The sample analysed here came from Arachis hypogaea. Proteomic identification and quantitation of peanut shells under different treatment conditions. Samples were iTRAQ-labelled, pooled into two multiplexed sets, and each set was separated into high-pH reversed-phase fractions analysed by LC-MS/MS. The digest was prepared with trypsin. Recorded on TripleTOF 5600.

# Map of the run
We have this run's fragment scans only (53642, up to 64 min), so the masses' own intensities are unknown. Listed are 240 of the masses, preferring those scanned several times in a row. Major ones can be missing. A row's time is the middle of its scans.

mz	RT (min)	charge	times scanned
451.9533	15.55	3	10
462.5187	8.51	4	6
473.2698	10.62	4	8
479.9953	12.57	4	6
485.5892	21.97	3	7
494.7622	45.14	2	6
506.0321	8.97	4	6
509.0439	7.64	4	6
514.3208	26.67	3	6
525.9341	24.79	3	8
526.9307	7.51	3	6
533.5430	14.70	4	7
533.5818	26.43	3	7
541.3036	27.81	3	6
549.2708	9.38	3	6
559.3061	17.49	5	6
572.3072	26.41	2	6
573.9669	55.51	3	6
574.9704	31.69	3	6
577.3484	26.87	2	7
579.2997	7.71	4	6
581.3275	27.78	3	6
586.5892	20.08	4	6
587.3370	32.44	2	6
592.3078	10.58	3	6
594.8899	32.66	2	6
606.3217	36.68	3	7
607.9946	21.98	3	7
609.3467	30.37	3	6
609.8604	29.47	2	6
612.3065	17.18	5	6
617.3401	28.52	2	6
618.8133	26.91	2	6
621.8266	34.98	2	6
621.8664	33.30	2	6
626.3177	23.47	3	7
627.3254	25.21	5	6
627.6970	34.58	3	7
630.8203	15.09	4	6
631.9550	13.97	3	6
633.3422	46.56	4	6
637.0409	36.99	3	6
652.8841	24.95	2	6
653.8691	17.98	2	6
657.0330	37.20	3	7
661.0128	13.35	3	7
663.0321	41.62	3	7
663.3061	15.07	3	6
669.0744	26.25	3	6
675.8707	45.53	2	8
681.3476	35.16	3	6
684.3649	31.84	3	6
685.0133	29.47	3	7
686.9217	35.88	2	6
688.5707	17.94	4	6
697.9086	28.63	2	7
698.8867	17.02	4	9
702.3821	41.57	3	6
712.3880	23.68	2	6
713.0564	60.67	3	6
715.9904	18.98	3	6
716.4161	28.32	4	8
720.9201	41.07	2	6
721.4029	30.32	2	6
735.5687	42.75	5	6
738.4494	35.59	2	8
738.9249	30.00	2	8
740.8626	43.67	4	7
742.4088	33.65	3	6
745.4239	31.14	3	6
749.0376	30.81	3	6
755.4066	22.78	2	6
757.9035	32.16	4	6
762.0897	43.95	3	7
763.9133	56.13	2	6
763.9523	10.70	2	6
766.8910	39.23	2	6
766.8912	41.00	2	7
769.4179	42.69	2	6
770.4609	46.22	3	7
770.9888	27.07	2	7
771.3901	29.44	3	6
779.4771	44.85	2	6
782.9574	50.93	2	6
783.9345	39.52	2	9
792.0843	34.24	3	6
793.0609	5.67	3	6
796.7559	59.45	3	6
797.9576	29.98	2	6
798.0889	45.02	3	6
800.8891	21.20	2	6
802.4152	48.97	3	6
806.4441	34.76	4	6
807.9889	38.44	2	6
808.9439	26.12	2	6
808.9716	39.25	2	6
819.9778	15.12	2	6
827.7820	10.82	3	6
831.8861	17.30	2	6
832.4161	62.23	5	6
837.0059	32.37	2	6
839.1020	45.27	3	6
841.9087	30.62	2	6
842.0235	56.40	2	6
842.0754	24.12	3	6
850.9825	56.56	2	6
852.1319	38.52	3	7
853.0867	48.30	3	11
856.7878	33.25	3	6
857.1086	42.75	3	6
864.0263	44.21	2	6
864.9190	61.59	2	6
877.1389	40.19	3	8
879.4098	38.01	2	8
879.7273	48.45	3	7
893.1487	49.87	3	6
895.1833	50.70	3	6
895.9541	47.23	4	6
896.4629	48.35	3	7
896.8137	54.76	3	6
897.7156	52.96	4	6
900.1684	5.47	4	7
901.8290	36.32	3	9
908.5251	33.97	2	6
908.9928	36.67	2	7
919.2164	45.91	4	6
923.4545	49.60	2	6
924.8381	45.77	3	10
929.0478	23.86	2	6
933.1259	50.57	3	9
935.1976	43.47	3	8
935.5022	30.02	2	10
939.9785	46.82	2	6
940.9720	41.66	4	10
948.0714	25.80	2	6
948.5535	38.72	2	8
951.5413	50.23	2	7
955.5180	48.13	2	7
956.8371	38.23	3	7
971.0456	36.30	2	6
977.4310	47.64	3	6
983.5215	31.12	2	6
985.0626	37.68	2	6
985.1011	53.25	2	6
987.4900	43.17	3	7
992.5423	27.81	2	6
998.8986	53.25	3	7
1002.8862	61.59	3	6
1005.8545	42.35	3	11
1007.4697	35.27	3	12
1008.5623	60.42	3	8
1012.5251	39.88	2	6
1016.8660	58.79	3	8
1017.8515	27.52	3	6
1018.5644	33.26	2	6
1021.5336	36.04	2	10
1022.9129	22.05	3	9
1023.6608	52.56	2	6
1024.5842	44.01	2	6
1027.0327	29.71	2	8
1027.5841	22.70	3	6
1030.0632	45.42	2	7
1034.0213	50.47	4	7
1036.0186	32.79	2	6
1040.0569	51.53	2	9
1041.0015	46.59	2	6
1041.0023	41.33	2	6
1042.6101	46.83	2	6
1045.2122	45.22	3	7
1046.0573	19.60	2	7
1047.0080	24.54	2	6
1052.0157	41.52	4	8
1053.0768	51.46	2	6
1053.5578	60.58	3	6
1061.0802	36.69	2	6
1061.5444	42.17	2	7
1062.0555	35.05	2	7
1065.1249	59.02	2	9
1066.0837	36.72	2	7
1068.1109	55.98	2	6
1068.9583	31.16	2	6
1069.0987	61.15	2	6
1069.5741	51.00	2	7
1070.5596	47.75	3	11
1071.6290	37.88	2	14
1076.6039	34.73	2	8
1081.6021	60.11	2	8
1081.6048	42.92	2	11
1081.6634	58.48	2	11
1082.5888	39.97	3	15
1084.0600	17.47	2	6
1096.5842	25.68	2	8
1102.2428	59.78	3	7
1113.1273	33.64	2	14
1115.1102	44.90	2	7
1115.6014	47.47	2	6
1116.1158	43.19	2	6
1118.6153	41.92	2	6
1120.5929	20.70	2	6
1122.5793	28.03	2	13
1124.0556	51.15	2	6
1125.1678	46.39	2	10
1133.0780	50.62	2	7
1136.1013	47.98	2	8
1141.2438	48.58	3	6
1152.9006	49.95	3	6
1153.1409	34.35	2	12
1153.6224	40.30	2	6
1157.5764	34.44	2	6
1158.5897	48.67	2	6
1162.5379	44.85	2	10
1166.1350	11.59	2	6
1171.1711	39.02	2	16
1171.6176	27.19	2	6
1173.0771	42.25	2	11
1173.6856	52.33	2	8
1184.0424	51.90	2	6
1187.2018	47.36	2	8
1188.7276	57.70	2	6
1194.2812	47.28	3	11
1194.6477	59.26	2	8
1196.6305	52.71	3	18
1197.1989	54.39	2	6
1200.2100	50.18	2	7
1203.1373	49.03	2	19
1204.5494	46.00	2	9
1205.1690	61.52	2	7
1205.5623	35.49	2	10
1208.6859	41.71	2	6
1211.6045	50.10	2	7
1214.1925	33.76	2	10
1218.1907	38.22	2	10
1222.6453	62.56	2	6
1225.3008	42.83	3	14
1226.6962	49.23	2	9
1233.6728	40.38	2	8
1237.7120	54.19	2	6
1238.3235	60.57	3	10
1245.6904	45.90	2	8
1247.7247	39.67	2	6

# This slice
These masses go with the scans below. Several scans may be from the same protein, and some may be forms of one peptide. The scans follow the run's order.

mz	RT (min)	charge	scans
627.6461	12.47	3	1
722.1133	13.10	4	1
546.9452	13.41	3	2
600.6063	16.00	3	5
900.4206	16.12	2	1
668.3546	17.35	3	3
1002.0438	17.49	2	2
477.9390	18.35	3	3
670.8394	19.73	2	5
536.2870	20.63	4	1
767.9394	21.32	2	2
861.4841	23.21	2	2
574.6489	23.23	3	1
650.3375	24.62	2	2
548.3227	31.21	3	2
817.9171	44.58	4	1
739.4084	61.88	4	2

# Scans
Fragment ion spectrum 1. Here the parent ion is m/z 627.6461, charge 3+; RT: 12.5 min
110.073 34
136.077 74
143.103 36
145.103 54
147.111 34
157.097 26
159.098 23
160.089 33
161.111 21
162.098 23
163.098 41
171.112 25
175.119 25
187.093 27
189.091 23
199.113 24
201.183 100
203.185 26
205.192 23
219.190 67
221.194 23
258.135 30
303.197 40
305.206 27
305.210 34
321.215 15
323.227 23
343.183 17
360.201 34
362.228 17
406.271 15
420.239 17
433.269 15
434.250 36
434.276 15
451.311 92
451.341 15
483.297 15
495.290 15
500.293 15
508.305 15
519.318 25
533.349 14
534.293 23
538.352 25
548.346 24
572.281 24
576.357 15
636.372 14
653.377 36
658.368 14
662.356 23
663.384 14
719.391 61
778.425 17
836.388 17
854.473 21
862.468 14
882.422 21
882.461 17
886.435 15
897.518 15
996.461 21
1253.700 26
Marked peaks: 451.311 [y1 +K[+304.2054]]; 538.352 [y2 +S]; 653.377 [y3 +D]; 434.250 [b1 +[+304.2054]-E]; 662.356 [b3 +ID]; 719.391 [b4 +G]; 882.461 [b5 +Y]; 136.077 [Y immonium]; 305.210 [whole tag]
Potential peptides: {"[+304.2054]-EIDGYNTMDSK[+304.2054]": "99%"}
Protein: RRM domain-containing protein (Ahy_A08g040332, A0A445BZL7)

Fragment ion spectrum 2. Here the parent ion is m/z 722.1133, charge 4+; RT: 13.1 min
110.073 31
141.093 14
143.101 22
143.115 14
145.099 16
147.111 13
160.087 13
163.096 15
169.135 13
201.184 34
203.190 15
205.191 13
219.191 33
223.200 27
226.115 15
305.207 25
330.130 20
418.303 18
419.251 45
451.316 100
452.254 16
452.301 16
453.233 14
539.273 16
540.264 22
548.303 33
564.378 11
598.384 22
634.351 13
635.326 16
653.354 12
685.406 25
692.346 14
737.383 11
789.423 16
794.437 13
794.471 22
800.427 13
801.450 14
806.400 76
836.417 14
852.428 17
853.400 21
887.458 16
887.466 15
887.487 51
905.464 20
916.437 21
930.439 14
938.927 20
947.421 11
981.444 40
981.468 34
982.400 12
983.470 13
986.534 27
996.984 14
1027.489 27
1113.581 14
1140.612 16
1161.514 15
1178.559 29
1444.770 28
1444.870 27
Marked peaks: 451.316 [y1 +K[+304.2054]]; 794.471 [y4 +DDL]; 419.251 [b1 +[+304.2054]-N]; 548.303 [b2 +E]; 635.326 [b3 +S]; 692.346 [b4 +G]; 806.400 [b5 +N]; 905.464 [b6 +V]; 1178.559 [b9 +SAD]; 947.421 [b16^2]; 996.984 [b17^2 +V]; 1161.514 [b20^2 +VDD]; 887.458 [b6-H2O]; 938.927 [b16-NH3^2]; 330.130 [int. VDD]; 110.073 [H immonium]
Potential peptides: {"[+304.2054]-NESGNVSADTTSHSTTVVDDLK[+304.2054]": "99%"}
Protein: t-SNARE coiled-coil homology domain-containing protein (Ahy_A08g040790, A0A445C0I7)

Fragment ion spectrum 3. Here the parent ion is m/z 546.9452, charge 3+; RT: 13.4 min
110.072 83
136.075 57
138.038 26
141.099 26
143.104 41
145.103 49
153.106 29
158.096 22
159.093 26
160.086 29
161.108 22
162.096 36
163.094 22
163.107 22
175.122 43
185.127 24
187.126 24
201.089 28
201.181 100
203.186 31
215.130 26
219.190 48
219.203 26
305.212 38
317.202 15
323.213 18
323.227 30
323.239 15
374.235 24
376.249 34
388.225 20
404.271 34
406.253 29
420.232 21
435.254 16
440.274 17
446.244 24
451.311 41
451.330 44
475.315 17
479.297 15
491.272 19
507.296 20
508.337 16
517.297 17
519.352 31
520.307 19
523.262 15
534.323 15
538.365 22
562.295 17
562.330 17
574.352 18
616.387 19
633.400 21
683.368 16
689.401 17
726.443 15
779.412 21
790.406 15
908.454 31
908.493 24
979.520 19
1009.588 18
Marked peaks: 175.122 [y1 +R]; 562.295 [y5]; 790.406 [y7 +EV]; 520.307 [b2 +[+304.2054]-SQ]; 305.212 [whole tag]
Potential peptides: {"[+304.2054]-SQLESEVSAQTR": "60%"}
Protein: GRIP domain-containing protein (Ahy_Scaffold1g107190, A0A444WUU4), if the peptide is right

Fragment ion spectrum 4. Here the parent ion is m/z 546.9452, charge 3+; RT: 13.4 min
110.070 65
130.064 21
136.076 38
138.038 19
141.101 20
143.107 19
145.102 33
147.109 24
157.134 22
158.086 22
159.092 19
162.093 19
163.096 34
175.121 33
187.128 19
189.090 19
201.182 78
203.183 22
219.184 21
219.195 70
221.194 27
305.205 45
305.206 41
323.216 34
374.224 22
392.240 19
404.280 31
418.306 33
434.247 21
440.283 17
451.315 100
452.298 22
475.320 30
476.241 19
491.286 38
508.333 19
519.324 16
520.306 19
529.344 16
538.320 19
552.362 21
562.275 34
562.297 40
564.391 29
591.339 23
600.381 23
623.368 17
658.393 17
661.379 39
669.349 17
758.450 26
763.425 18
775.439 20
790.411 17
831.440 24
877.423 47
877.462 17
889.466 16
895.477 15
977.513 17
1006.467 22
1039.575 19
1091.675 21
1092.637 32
Marked peaks: 175.121 [y1 +R]; 562.297 [y5]; 790.411 [y7 +EV]; 877.423 [y8 +S]; 1006.467 [y9 +E]; 392.240 [b1 +[+304.2054]-S]; 520.306 [b2 +Q]; 831.440 [b5-H2O]
Potential peptides: {"[+304.2054]-SQLESEVSAQTR": "90%"}
Protein: GRIP domain-containing protein (Ahy_Scaffold1g107190, A0A444WUU4)

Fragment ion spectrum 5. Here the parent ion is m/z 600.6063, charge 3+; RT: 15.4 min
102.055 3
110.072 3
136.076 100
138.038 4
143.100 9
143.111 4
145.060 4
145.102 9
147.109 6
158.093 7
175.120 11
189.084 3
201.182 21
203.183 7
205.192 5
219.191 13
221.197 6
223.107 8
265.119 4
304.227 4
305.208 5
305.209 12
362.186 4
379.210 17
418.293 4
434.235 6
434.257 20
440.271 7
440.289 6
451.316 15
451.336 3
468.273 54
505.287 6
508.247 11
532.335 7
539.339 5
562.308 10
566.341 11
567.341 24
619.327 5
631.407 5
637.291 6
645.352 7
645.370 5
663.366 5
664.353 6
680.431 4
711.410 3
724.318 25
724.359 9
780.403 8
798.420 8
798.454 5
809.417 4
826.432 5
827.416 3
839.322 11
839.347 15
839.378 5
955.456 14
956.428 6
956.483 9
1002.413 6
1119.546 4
Marked peaks: 175.120 [y1 +R]; 379.210 [y3 +GF]; 508.247 [y4 +E]; 637.291 [y5 +E]; 724.318 [y6 +S]; 839.347 [y7 +D]; 1002.413 [y8 +Y]; 468.273 [b1 +[+304.2054]-Y]; 567.341 [b2 +V]; 798.420 [b5 +SGS]; 158.093 [y1-NH3]; 362.186 [y3-NH3]; 780.403 [b5-H2O]; 440.271 [a1]; 539.339 [a2]; 145.060 [int. SG]; 102.055 [E immonium]; 136.076 [Y immonium]; 305.209 [whole tag]
Potential peptides: {"[+304.2054]-YVSGSYDSEEGFR": "99%"}
Protein: Glucose-6-phosphate 1-dehydrogenase (Ahy_A01g003929, A0A445EUJ0)

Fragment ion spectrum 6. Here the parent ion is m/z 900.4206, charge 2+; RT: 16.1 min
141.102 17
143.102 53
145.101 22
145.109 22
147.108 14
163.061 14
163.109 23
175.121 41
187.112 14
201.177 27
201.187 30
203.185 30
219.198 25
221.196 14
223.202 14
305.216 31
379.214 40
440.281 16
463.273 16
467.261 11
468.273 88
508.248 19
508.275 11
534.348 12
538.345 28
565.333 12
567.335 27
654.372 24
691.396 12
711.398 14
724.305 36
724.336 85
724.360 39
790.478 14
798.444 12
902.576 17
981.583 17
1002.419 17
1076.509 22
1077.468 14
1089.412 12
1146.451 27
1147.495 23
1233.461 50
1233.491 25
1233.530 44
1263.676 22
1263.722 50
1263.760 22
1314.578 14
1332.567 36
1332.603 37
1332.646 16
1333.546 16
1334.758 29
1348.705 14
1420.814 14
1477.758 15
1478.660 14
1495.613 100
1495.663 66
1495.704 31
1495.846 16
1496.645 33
The same neutral mass as scan 5, at another charge. The peaks in common include that scan's b1, b2, y1, y3, y4, y6 and y8.
Marked peaks: 175.121 [y1 +R]; 379.214 [y3 +GF]; 508.248 [y4 +E]; 724.336 [y6 +SE]; 1002.419 [y8 +YD]; 1146.451 [y10 +GS]; 1233.491 [y11 +S]; 1332.567 [y12 +V]; 468.273 [b1 +[+304.2054]-Y]; 567.335 [b2 +V]; 654.372 [b3 +S]; 711.398 [b4 +G]; 798.444 [b5 +S]; 1076.509 [b7 +YD]; 1478.660 [b11]; 1314.578 [y12-H2O]; 440.281 [a1]
Potential peptides: {"[+304.2054]-YVSGSYDSEEGFR": "99%"}
Protein: Glucose-6-phosphate 1-dehydrogenase (Ahy_A01g003929, A0A445EUJ0)

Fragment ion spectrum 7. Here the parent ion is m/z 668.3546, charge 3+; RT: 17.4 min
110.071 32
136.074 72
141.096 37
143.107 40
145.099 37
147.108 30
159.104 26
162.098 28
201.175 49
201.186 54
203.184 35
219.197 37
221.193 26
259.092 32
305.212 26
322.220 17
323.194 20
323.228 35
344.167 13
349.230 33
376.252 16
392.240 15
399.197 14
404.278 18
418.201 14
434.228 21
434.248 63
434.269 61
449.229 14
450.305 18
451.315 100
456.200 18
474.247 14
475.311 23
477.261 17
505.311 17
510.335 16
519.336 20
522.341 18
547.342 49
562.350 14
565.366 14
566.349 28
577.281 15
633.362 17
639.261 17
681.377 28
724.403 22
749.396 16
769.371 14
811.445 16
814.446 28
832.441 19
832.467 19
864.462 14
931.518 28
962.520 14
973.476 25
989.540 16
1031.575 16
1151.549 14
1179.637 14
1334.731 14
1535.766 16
Marked peaks: 451.315 [y1 +K[+304.2054]]; 566.349 [y2 +D]; 681.377 [y3 +D]; 973.476 [y5 +YE]; 434.248 [b1 +[+304.2054]-E]; 547.342 [b2 +I]; 832.467 [b5 +PST]; 814.446 [b5-H2O]; 519.336 [a2]; 136.074 [Y immonium]; 305.212 [whole tag]
Potential peptides: {"[+304.2054]-EIPSTVVYEDDK[+304.2054]": "99%"}
Protein: HIT domain-containing protein (Ahy_B06g083784, A0A444YQD7)

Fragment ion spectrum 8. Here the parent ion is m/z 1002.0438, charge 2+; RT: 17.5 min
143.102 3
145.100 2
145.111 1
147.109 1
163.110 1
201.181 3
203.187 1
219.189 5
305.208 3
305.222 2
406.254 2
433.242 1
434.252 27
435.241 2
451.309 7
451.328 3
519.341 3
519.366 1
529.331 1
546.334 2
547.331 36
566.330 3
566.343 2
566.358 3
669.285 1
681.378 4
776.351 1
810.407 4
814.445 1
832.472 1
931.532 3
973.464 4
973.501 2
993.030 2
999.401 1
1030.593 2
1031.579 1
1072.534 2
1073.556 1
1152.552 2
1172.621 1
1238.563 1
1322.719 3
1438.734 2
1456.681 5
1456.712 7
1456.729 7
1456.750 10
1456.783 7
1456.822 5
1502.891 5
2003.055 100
Same neutral mass as scan 7, in a different charge state and at about the same time. The peaks in common include scan 7's b1, b2, b5, y1, y2, y3 and y5.
Marked peaks: 451.309 [y1 +K[+304.2054]]; 566.343 [y2 +D]; 681.378 [y3 +D]; 810.407 [y4 +E]; 973.464 [y5 +Y]; 1072.534 [y6 +V]; 1456.750 [y10]; 434.252 [b1 +[+304.2054]-E]; 547.331 [b2 +I]; 832.472 [b5 +PST]; 931.532 [b6 +V]; 1030.593 [b7 +V]; 1322.719 [b9 +YE]; 1438.734 [y10-H2O]; 529.331 [b2-H2O]; 814.445 [b5-H2O]; 406.254 [a1]; 519.341 [a2]; 993.030 [p-H2O^2]; 2003.055 [p]; 305.208 [whole tag]
Potential peptides: {"[+304.2054]-EIPSTVVYEDDK[+304.2054]": "99%"}
Protein: HIT domain-containing protein (Ahy_B06g083784, A0A444YQD7)

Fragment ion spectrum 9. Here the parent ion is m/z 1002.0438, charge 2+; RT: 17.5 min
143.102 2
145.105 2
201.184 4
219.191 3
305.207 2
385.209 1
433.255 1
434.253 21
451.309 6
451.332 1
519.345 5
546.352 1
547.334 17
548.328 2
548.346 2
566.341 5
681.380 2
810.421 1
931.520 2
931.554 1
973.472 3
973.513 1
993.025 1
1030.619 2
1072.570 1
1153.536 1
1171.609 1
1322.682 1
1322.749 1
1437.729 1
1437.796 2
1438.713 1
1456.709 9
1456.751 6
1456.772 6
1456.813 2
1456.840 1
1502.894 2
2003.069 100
Same precursor as scan 8 and at about the same time. The peaks in common include that scan's b1, b2, b6, y2, y3, y4, y5 and y10.
Marked peaks: 566.341 [y2 +DK[+304.2054]]; 681.380 [y3 +D]; 810.421 [y4 +E]; 973.472 [y5 +Y]; 1171.609 [y7 +VV]; 1456.751 [y10 +PST]; 434.253 [b1 +[+304.2054]-E]; 547.334 [b2 +I]; 931.554 [b6]; 1030.619 [b7 +V]; 1437.729 [b10 +YED]; 548.328 [y2-H2O]; 1438.713 [y10-H2O]; 519.345 [a2]; 993.025 [p-H2O^2]; 2003.069 [p]; 385.209 [int. PSTV]
Potential peptides: {"[+304.2054]-EIPSTVVYEDDK[+304.2054]": "99%"}
Protein: HIT domain-containing protein (Ahy_B06g083784, A0A444YQD7)

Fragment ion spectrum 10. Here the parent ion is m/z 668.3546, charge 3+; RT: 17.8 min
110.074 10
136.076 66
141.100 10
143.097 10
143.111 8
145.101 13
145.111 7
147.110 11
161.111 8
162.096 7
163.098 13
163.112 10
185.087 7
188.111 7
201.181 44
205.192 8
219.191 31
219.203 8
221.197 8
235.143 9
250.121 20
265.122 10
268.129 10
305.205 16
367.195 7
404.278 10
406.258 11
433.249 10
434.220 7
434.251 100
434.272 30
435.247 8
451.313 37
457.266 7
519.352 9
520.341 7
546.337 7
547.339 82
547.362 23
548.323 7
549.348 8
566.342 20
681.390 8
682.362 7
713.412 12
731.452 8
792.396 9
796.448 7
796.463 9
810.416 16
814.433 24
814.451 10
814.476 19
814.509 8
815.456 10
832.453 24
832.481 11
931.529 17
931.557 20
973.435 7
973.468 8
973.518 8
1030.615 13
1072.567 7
The same precursor as scan 7 and at about the same time. Recurring here: that scan's b1, b2, b5, y1, y2 and y5.
Marked peaks: 451.313 [y1 +K[+304.2054]]; 566.342 [y2 +D]; 810.416 [y4 +ED]; 973.468 [y5 +Y]; 1072.567 [y6 +V]; 434.251 [b1 +[+304.2054]-E]; 547.339 [b2 +I]; 832.481 [b5 +PST]; 931.529 [b6 +V]; 1030.615 [b7 +V]; 792.396 [y4-H2O]; 713.412 [b4-H2O]; 814.451 [b5-H2O]; 406.258 [a1]; 519.352 [a2]; 136.076 [Y immonium]; 815.456 [b5-H2O iso1]
Potential peptides: {"[+304.2054]-EIPSTVVYEDDK[+304.2054]": "99%"}
Protein: HIT domain-containing protein (Ahy_B06g083784, A0A444YQD7)

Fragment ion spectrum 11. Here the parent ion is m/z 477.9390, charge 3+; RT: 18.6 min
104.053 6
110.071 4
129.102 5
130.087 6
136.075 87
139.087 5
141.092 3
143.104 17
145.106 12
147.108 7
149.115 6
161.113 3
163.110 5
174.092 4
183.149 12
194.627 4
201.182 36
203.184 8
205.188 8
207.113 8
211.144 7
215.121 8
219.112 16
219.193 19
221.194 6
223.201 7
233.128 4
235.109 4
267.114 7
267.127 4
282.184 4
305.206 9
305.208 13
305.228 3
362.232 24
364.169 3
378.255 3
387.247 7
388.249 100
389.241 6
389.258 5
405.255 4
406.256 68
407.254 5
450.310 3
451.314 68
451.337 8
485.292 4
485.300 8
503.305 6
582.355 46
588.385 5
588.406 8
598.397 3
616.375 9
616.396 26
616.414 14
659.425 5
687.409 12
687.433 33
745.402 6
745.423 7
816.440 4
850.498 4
Marked peaks: 451.314 [y1 +K[+304.2054]]; 582.355 [y2 +M]; 816.440 [y4 +SM[+15.9949]]; 406.256 [b1 +[+304.2054]-T]; 503.305 [b2 +P]; 616.396 [b3 +I]; 485.300 [b2-H2O]; 598.397 [b3-H2O]; 378.255 [a1]; 588.406 [a3]; 104.053 [M immonium]; 305.208 [whole tag]
Potential peptides: {"[+304.2054]-TPISM[+15.9949]MK[+304.2054]": "98%"}
Protein: Uncharacterized protein (Ahy_B10g104396, A0A444X5F2)

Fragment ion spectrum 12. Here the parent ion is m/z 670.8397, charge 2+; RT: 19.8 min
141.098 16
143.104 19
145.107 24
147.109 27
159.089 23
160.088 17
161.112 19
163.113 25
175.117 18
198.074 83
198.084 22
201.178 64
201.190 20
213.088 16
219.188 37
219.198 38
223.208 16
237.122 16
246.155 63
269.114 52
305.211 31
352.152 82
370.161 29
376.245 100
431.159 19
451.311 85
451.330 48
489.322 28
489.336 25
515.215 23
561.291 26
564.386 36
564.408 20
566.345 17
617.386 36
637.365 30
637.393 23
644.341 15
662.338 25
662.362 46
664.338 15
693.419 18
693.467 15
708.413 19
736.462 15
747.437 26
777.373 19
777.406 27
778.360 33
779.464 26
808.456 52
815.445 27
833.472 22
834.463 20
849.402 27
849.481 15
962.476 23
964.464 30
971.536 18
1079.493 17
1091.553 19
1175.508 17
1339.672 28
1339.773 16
Marked peaks: nothing assigned
Potential peptides: unassigned

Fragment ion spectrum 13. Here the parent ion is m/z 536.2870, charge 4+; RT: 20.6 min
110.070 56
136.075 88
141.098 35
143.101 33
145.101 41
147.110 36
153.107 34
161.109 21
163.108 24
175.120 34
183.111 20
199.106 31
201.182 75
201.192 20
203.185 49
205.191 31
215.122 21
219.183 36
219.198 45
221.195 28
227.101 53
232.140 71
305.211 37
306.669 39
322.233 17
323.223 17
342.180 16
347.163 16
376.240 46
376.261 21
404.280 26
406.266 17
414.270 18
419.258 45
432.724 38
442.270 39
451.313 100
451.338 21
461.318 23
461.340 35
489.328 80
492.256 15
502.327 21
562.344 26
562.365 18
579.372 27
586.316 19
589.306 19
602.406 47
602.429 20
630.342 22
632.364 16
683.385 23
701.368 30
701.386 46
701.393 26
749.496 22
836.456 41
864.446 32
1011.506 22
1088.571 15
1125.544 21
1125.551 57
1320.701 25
Marked peaks: 451.313 [y1 +K[+304.2054]]; 579.372 [y2 +Q]; 442.270 [b1 +[+304.2054]-H]; 630.342 [b3 +ST]; 701.386 [b4 +A]; 864.446 [b5 +Y]; 432.724 [b5^2]; 1011.506 [b6 +F]; 1125.551 [b7 +N]; 562.344 [y2-NH3]; 306.669 [b3-H2O^2]; 683.385 [b4-H2O]; 414.270 [a1]; 110.070 [H immonium]; 136.075 [Y immonium]; 305.211 [whole tag]
Potential peptides: {"[+304.2054]-HSTAYFNLPEVQK[+304.2054]": "99%"}
Protein: Carboxypeptidase (Ahy_A01g001402, A0A445EN51)

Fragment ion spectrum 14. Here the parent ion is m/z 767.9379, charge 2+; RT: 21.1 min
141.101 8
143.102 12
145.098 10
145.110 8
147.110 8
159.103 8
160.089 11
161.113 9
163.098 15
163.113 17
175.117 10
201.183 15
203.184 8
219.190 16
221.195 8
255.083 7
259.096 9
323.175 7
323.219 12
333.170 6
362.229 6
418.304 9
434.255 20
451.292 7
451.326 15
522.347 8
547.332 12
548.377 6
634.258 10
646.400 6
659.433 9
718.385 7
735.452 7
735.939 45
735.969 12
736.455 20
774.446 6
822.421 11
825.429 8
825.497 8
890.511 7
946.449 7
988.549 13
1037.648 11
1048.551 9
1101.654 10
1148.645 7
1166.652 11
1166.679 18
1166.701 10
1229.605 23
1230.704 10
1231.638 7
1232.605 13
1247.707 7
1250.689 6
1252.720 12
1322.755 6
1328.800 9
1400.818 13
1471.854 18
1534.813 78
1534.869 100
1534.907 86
Marked peaks: 175.117 [y1 +R]; 988.549 [y8]; 1101.654 [y9 +L]; 434.255 [b1 +[+304.2054]-E]; 547.332 [b2 +L]; 646.400 [b3 +V]; 1148.645 [b7]; 1247.707 [b8 +V]; 1037.648 [y9-CH4SO]
Potential peptides: {"[+304.2054]-ELVQNM[+15.9949]LVLR": "90%"}
Protein: Glucose-6-phosphate 1-dehydrogenase (Ahy_A01g003929, A0A445EUJ0)

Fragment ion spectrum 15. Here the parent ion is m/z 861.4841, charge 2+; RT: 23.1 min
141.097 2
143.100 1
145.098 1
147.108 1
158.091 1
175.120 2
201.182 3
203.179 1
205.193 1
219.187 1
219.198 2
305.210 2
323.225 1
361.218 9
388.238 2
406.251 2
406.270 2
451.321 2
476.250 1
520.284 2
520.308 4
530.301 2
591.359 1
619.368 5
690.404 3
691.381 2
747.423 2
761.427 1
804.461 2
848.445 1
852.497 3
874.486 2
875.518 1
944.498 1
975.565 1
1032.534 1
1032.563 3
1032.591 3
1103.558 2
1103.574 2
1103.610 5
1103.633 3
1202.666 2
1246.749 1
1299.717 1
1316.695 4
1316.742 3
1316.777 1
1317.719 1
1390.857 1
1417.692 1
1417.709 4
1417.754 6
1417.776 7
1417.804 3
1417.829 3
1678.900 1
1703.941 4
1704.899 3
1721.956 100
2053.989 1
Marked peaks: 175.120 [y1 +R]; 361.218 [y3 +VS]; 476.250 [y4 +D]; 761.427 [y7 +TLA]; 874.486 [y8 +L]; 975.565 [y9 +T]; 1032.563 [y10 +G]; 1103.610 [y11 +A]; 1202.666 [y12 +V]; 1316.695 [y13 +N]; 520.308 [b2 +[+304.2054]-TN]; 619.368 [b3 +V]; 690.404 [b4 +A]; 747.423 [b5 +G]; 1246.749 [b10]; 158.091 [y1-NH3]; 852.497 [p-H2O^2]; 1721.956 [p]; 305.210 [whole tag]
Potential peptides: {"[+304.2054]-TNVAGTLTLADVSR": "99%"}
Protein: UDP-glucose 4,6-dehydratase (Ahy_A07g037085, A0A445CHU1)

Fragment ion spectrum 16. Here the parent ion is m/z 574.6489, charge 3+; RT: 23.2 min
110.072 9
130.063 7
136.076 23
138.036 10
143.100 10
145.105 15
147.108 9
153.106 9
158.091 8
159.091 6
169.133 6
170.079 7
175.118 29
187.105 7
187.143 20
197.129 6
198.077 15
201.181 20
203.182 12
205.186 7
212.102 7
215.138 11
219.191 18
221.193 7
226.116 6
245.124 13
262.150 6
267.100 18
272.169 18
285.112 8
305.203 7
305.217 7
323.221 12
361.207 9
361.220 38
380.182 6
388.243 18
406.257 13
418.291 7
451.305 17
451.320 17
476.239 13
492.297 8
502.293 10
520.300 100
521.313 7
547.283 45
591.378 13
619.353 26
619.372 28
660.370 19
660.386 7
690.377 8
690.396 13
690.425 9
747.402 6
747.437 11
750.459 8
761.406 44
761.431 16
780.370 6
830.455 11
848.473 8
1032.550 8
The same neutral mass as scan 15, in a different charge state and at about the same time. Shared peaks include that scan's b2, b3, b4, b5, y1, y3, y4 and y10.
Marked peaks: 175.118 [y1 +R]; 262.150 [y2 +S]; 361.220 [y3 +V]; 476.239 [y4 +D]; 547.283 [y5 +A]; 660.370 [y6 +L]; 761.406 [y7 +T]; 1032.550 [y10 +GTL]; 406.257 [b1 +[+304.2054]-T]; 520.300 [b2 +N]; 619.372 [b3 +V]; 690.396 [b4 +A]; 747.437 [b5 +G]; 848.473 [b6 +T]; 158.091 [y1-NH3]; 245.124 [y2-NH3]; 502.293 [b2-H2O]; 830.455 [b6-H2O]; 492.297 [a2]; 591.378 [a3]; 187.105 [int. VS]; 187.143 [int. TL-CO]; 197.129 [int. TL-H2O]; 215.138 [int. TL]
Potential peptides: {"[+304.2054]-TNVAGTLTLADVSR": "99%"}
Protein: UDP-glucose 4,6-dehydratase (Ahy_A07g037085, A0A445CHU1)

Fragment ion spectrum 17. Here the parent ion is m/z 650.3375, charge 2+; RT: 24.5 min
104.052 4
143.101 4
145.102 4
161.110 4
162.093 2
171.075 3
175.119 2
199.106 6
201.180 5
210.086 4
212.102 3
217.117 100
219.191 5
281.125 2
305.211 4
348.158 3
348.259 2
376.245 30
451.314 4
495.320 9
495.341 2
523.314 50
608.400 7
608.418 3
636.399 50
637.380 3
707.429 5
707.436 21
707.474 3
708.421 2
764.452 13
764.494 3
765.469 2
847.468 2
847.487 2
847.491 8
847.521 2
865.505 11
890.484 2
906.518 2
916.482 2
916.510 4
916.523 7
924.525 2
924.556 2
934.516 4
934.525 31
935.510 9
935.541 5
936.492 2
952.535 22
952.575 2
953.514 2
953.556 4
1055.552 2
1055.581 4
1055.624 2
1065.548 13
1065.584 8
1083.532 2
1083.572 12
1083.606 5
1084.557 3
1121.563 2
Marked peaks: 217.117 [y2 +PT]; 348.158 [y3 +M]; 376.245 [b1 +[+304.2054]-A]; 523.314 [b2 +F]; 636.399 [b3 +I]; 707.436 [b4 +A]; 764.452 [b5 +G]; 865.505 [b6 +T]; 952.535 [b7 +S]; 1083.572 [b8 +M]; 199.106 [y2-H2O]; 847.491 [b6-H2O]; 934.525 [b7-H2O]; 495.320 [a2]; 608.400 [a3]; 1055.581 [a8]; 104.052 [M immonium]; 305.211 [whole tag]
Potential peptides: {"[+304.2054]-AFIAGTSMPT": "99%"}
Protein: Carboxypeptidase (Ahy_A01g001402, A0A445EN51)

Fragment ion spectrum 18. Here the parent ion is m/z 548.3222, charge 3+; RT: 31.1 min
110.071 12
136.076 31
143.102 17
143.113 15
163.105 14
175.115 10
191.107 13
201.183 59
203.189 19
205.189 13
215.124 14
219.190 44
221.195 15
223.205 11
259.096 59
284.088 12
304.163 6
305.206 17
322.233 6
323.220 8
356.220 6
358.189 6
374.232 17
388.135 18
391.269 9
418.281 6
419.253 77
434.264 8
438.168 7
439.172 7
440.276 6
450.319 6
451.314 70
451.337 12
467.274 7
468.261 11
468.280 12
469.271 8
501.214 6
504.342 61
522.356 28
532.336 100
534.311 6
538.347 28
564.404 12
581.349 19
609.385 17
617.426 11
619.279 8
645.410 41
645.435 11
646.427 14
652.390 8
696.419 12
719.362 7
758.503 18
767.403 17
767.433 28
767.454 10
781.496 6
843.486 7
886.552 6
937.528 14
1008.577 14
Marked peaks: 451.314 [y1 +K[+304.2054]]; 522.356 [y2 +A]; 468.280 [b1 +[+304.2054]-Y]; 581.349 [b2 +I]; 652.390 [b3 +A]; 767.433 [b4 +D]; 937.528 [b6 +LG]; 1008.577 [b7 +A]; 504.342 [y2-H2O]; 617.426 [y3-H2O]; 440.276 [a1]; 136.076 [Y immonium]
Potential peptides: {"[+304.2054]-YIADLGAIAK[+304.2054]": "99%"}
Protein: NADH dehydrogenase subunit 2 (nad2, A0A8F3BV08)

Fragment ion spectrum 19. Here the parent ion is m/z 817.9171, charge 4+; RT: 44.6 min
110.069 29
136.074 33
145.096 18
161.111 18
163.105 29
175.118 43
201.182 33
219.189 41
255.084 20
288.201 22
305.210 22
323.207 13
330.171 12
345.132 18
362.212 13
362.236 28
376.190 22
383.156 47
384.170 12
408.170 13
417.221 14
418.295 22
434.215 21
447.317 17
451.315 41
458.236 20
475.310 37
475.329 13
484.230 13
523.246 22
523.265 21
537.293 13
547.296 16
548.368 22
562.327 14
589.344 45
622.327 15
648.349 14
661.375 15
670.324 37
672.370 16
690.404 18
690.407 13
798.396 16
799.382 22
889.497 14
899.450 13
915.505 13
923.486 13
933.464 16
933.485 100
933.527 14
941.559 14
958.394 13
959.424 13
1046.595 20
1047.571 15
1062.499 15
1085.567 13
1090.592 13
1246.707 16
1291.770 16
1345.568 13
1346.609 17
Marked peaks: 175.118 [y1 +R]; 376.190 [y3 +SN]; 523.265 [y4 +F]; 670.324 [y5 +F]; 798.396 [y6 +Q]; 1062.499 [y19^2]; 362.236 [b1 +[+304.2054]-G]; 475.310 [b2 +L]; 690.407 [b4 +NT]; 933.485 [b6 +QD]; 1046.595 [b7 +L]; 1246.707 [b9 +VT]; 447.317 [a2]; 110.069 [H immonium]; 305.210 [whole tag]
Potential peptides: {"[+304.2054]-GLNTQDLVTLVGGHTIGTTQC[+57.0215]QFFSNR": "90%"}
Protein: Peroxidase (Ahy_B10g101275, A0A444WZ21)

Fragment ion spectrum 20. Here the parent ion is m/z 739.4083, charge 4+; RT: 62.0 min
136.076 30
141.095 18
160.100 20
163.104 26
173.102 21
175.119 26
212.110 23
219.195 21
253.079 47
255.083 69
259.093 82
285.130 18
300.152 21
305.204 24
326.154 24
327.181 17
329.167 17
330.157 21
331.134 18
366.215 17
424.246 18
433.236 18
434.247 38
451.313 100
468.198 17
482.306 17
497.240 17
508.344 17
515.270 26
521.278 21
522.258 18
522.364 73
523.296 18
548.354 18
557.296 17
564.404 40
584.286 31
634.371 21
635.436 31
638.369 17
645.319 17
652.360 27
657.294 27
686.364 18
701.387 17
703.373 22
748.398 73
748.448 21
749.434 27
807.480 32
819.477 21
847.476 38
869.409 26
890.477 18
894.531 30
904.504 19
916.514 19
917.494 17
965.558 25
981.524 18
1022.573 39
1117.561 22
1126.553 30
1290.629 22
Marked peaks: 451.313 [y1 +K[+304.2054]]; 522.364 [y2 +A]; 635.436 [y3 +L]; 807.480 [y5 +GD]; 894.531 [y6 +S]; 965.558 [y7 +A]; 1022.573 [y8 +G]; 434.247 [b1 +[+304.2054]-E]; 521.278 [b2 +S]; 634.371 [b3 +L]; 748.398 [b4 +N]; 847.476 [b5 +V]; 916.514 [b6-H2O]; 917.494 [b6-NH3]; 1290.629 [b10-H2O]; 819.477 [a5]; 300.152 [int. DLA]
Potential peptides: {"[+304.2054]-ESLNVSETGSLSIVVLGASGDLAK[+304.2054]": "90%"}
Protein: Glucose-6-phosphate 1-dehydrogenase (Ahy_A01g003929, A0A445EUJ0)

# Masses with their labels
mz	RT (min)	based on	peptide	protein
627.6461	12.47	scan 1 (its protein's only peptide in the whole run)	[+304.2054]-EIDGYNTMDSK[+304.2054]	RRM domain-containing protein (A0A445BZL7) (rests on one peptide)
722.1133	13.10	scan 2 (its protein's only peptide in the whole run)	[+304.2054]-NESGNVSADTTSHSTTVVDDLK[+304.2054]	t-SNARE coiled-coil homology domain-containing protein (A0A445C0I7) (rests on one peptide)
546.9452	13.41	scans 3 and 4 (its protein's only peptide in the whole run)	[+304.2054]-SQLESEVSAQTR	GRIP domain-containing protein (A0A444WUU4) (rests on one peptide)
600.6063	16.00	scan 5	[+304.2054]-YVSGSYDSEEGFR	Glucose-6-phosphate 1-dehydrogenase (A0A445EUJ0)
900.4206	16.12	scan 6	[+304.2054]-YVSGSYDSEEGFR	Glucose-6-phosphate 1-dehydrogenase (A0A445EUJ0)
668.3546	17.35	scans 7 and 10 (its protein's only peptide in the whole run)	[+304.2054]-EIPSTVVYEDDK[+304.2054]	HIT domain-containing protein (A0A444YQD7) (rests on one peptide)
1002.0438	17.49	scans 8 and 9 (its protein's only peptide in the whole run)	[+304.2054]-EIPSTVVYEDDK[+304.2054]	HIT domain-containing protein (A0A444YQD7) (rests on one peptide)
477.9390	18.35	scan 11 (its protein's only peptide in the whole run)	[+304.2054]-TPISM[+15.9949]MK[+304.2054]	Uncharacterized protein (A0A444X5F2) (rests on one peptide)
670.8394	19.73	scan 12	unknown	-
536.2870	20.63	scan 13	[+304.2054]-HSTAYFNLPEVQK[+304.2054]	Carboxypeptidase (A0A445EN51)
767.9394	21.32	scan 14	[+304.2054]-ELVQNM[+15.9949]LVLR	Glucose-6-phosphate 1-dehydrogenase (A0A445EUJ0)
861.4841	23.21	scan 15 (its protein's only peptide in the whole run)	[+304.2054]-TNVAGTLTLADVSR	UDP-glucose 4,6-dehydratase (A0A445CHU1) (rests on one peptide)
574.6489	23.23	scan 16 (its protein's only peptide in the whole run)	[+304.2054]-TNVAGTLTLADVSR	UDP-glucose 4,6-dehydratase (A0A445CHU1) (rests on one peptide)
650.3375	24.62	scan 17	[+304.2054]-AFIAGTSMPT	Carboxypeptidase (A0A445EN51)
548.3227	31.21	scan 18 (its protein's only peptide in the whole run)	[+304.2054]-YIADLGAIAK[+304.2054]	nad2 (rests on one peptide)
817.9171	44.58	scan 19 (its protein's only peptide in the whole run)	[+304.2054]-GLNTQDLVTLVGGHTIGTTQC[+57.0215]QFFSNR	Peroxidase (A0A444WZ21) (rests on one peptide)
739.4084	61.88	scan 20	[+304.2054]-ESLNVSETGSLSIVVLGASGDLAK[+304.2054]	Glucose-6-phosphate 1-dehydrogenase (A0A445EUJ0)

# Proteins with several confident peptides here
- Scans 5, 6, 14 and 20: 3 peptides of Glucose-6-phosphate 1-dehydrogenase (Ahy_A01g003929, A0A445EUJ0). These scans cover residues 23-46, 113-125 and 190-199 of its 961 residues.
- Scans 13 and 17: 2 peptides of Carboxypeptidase (Ahy_A01g001402, A0A445EN51). These scans cover residues 317-329 and 450-459 of its 466 residues.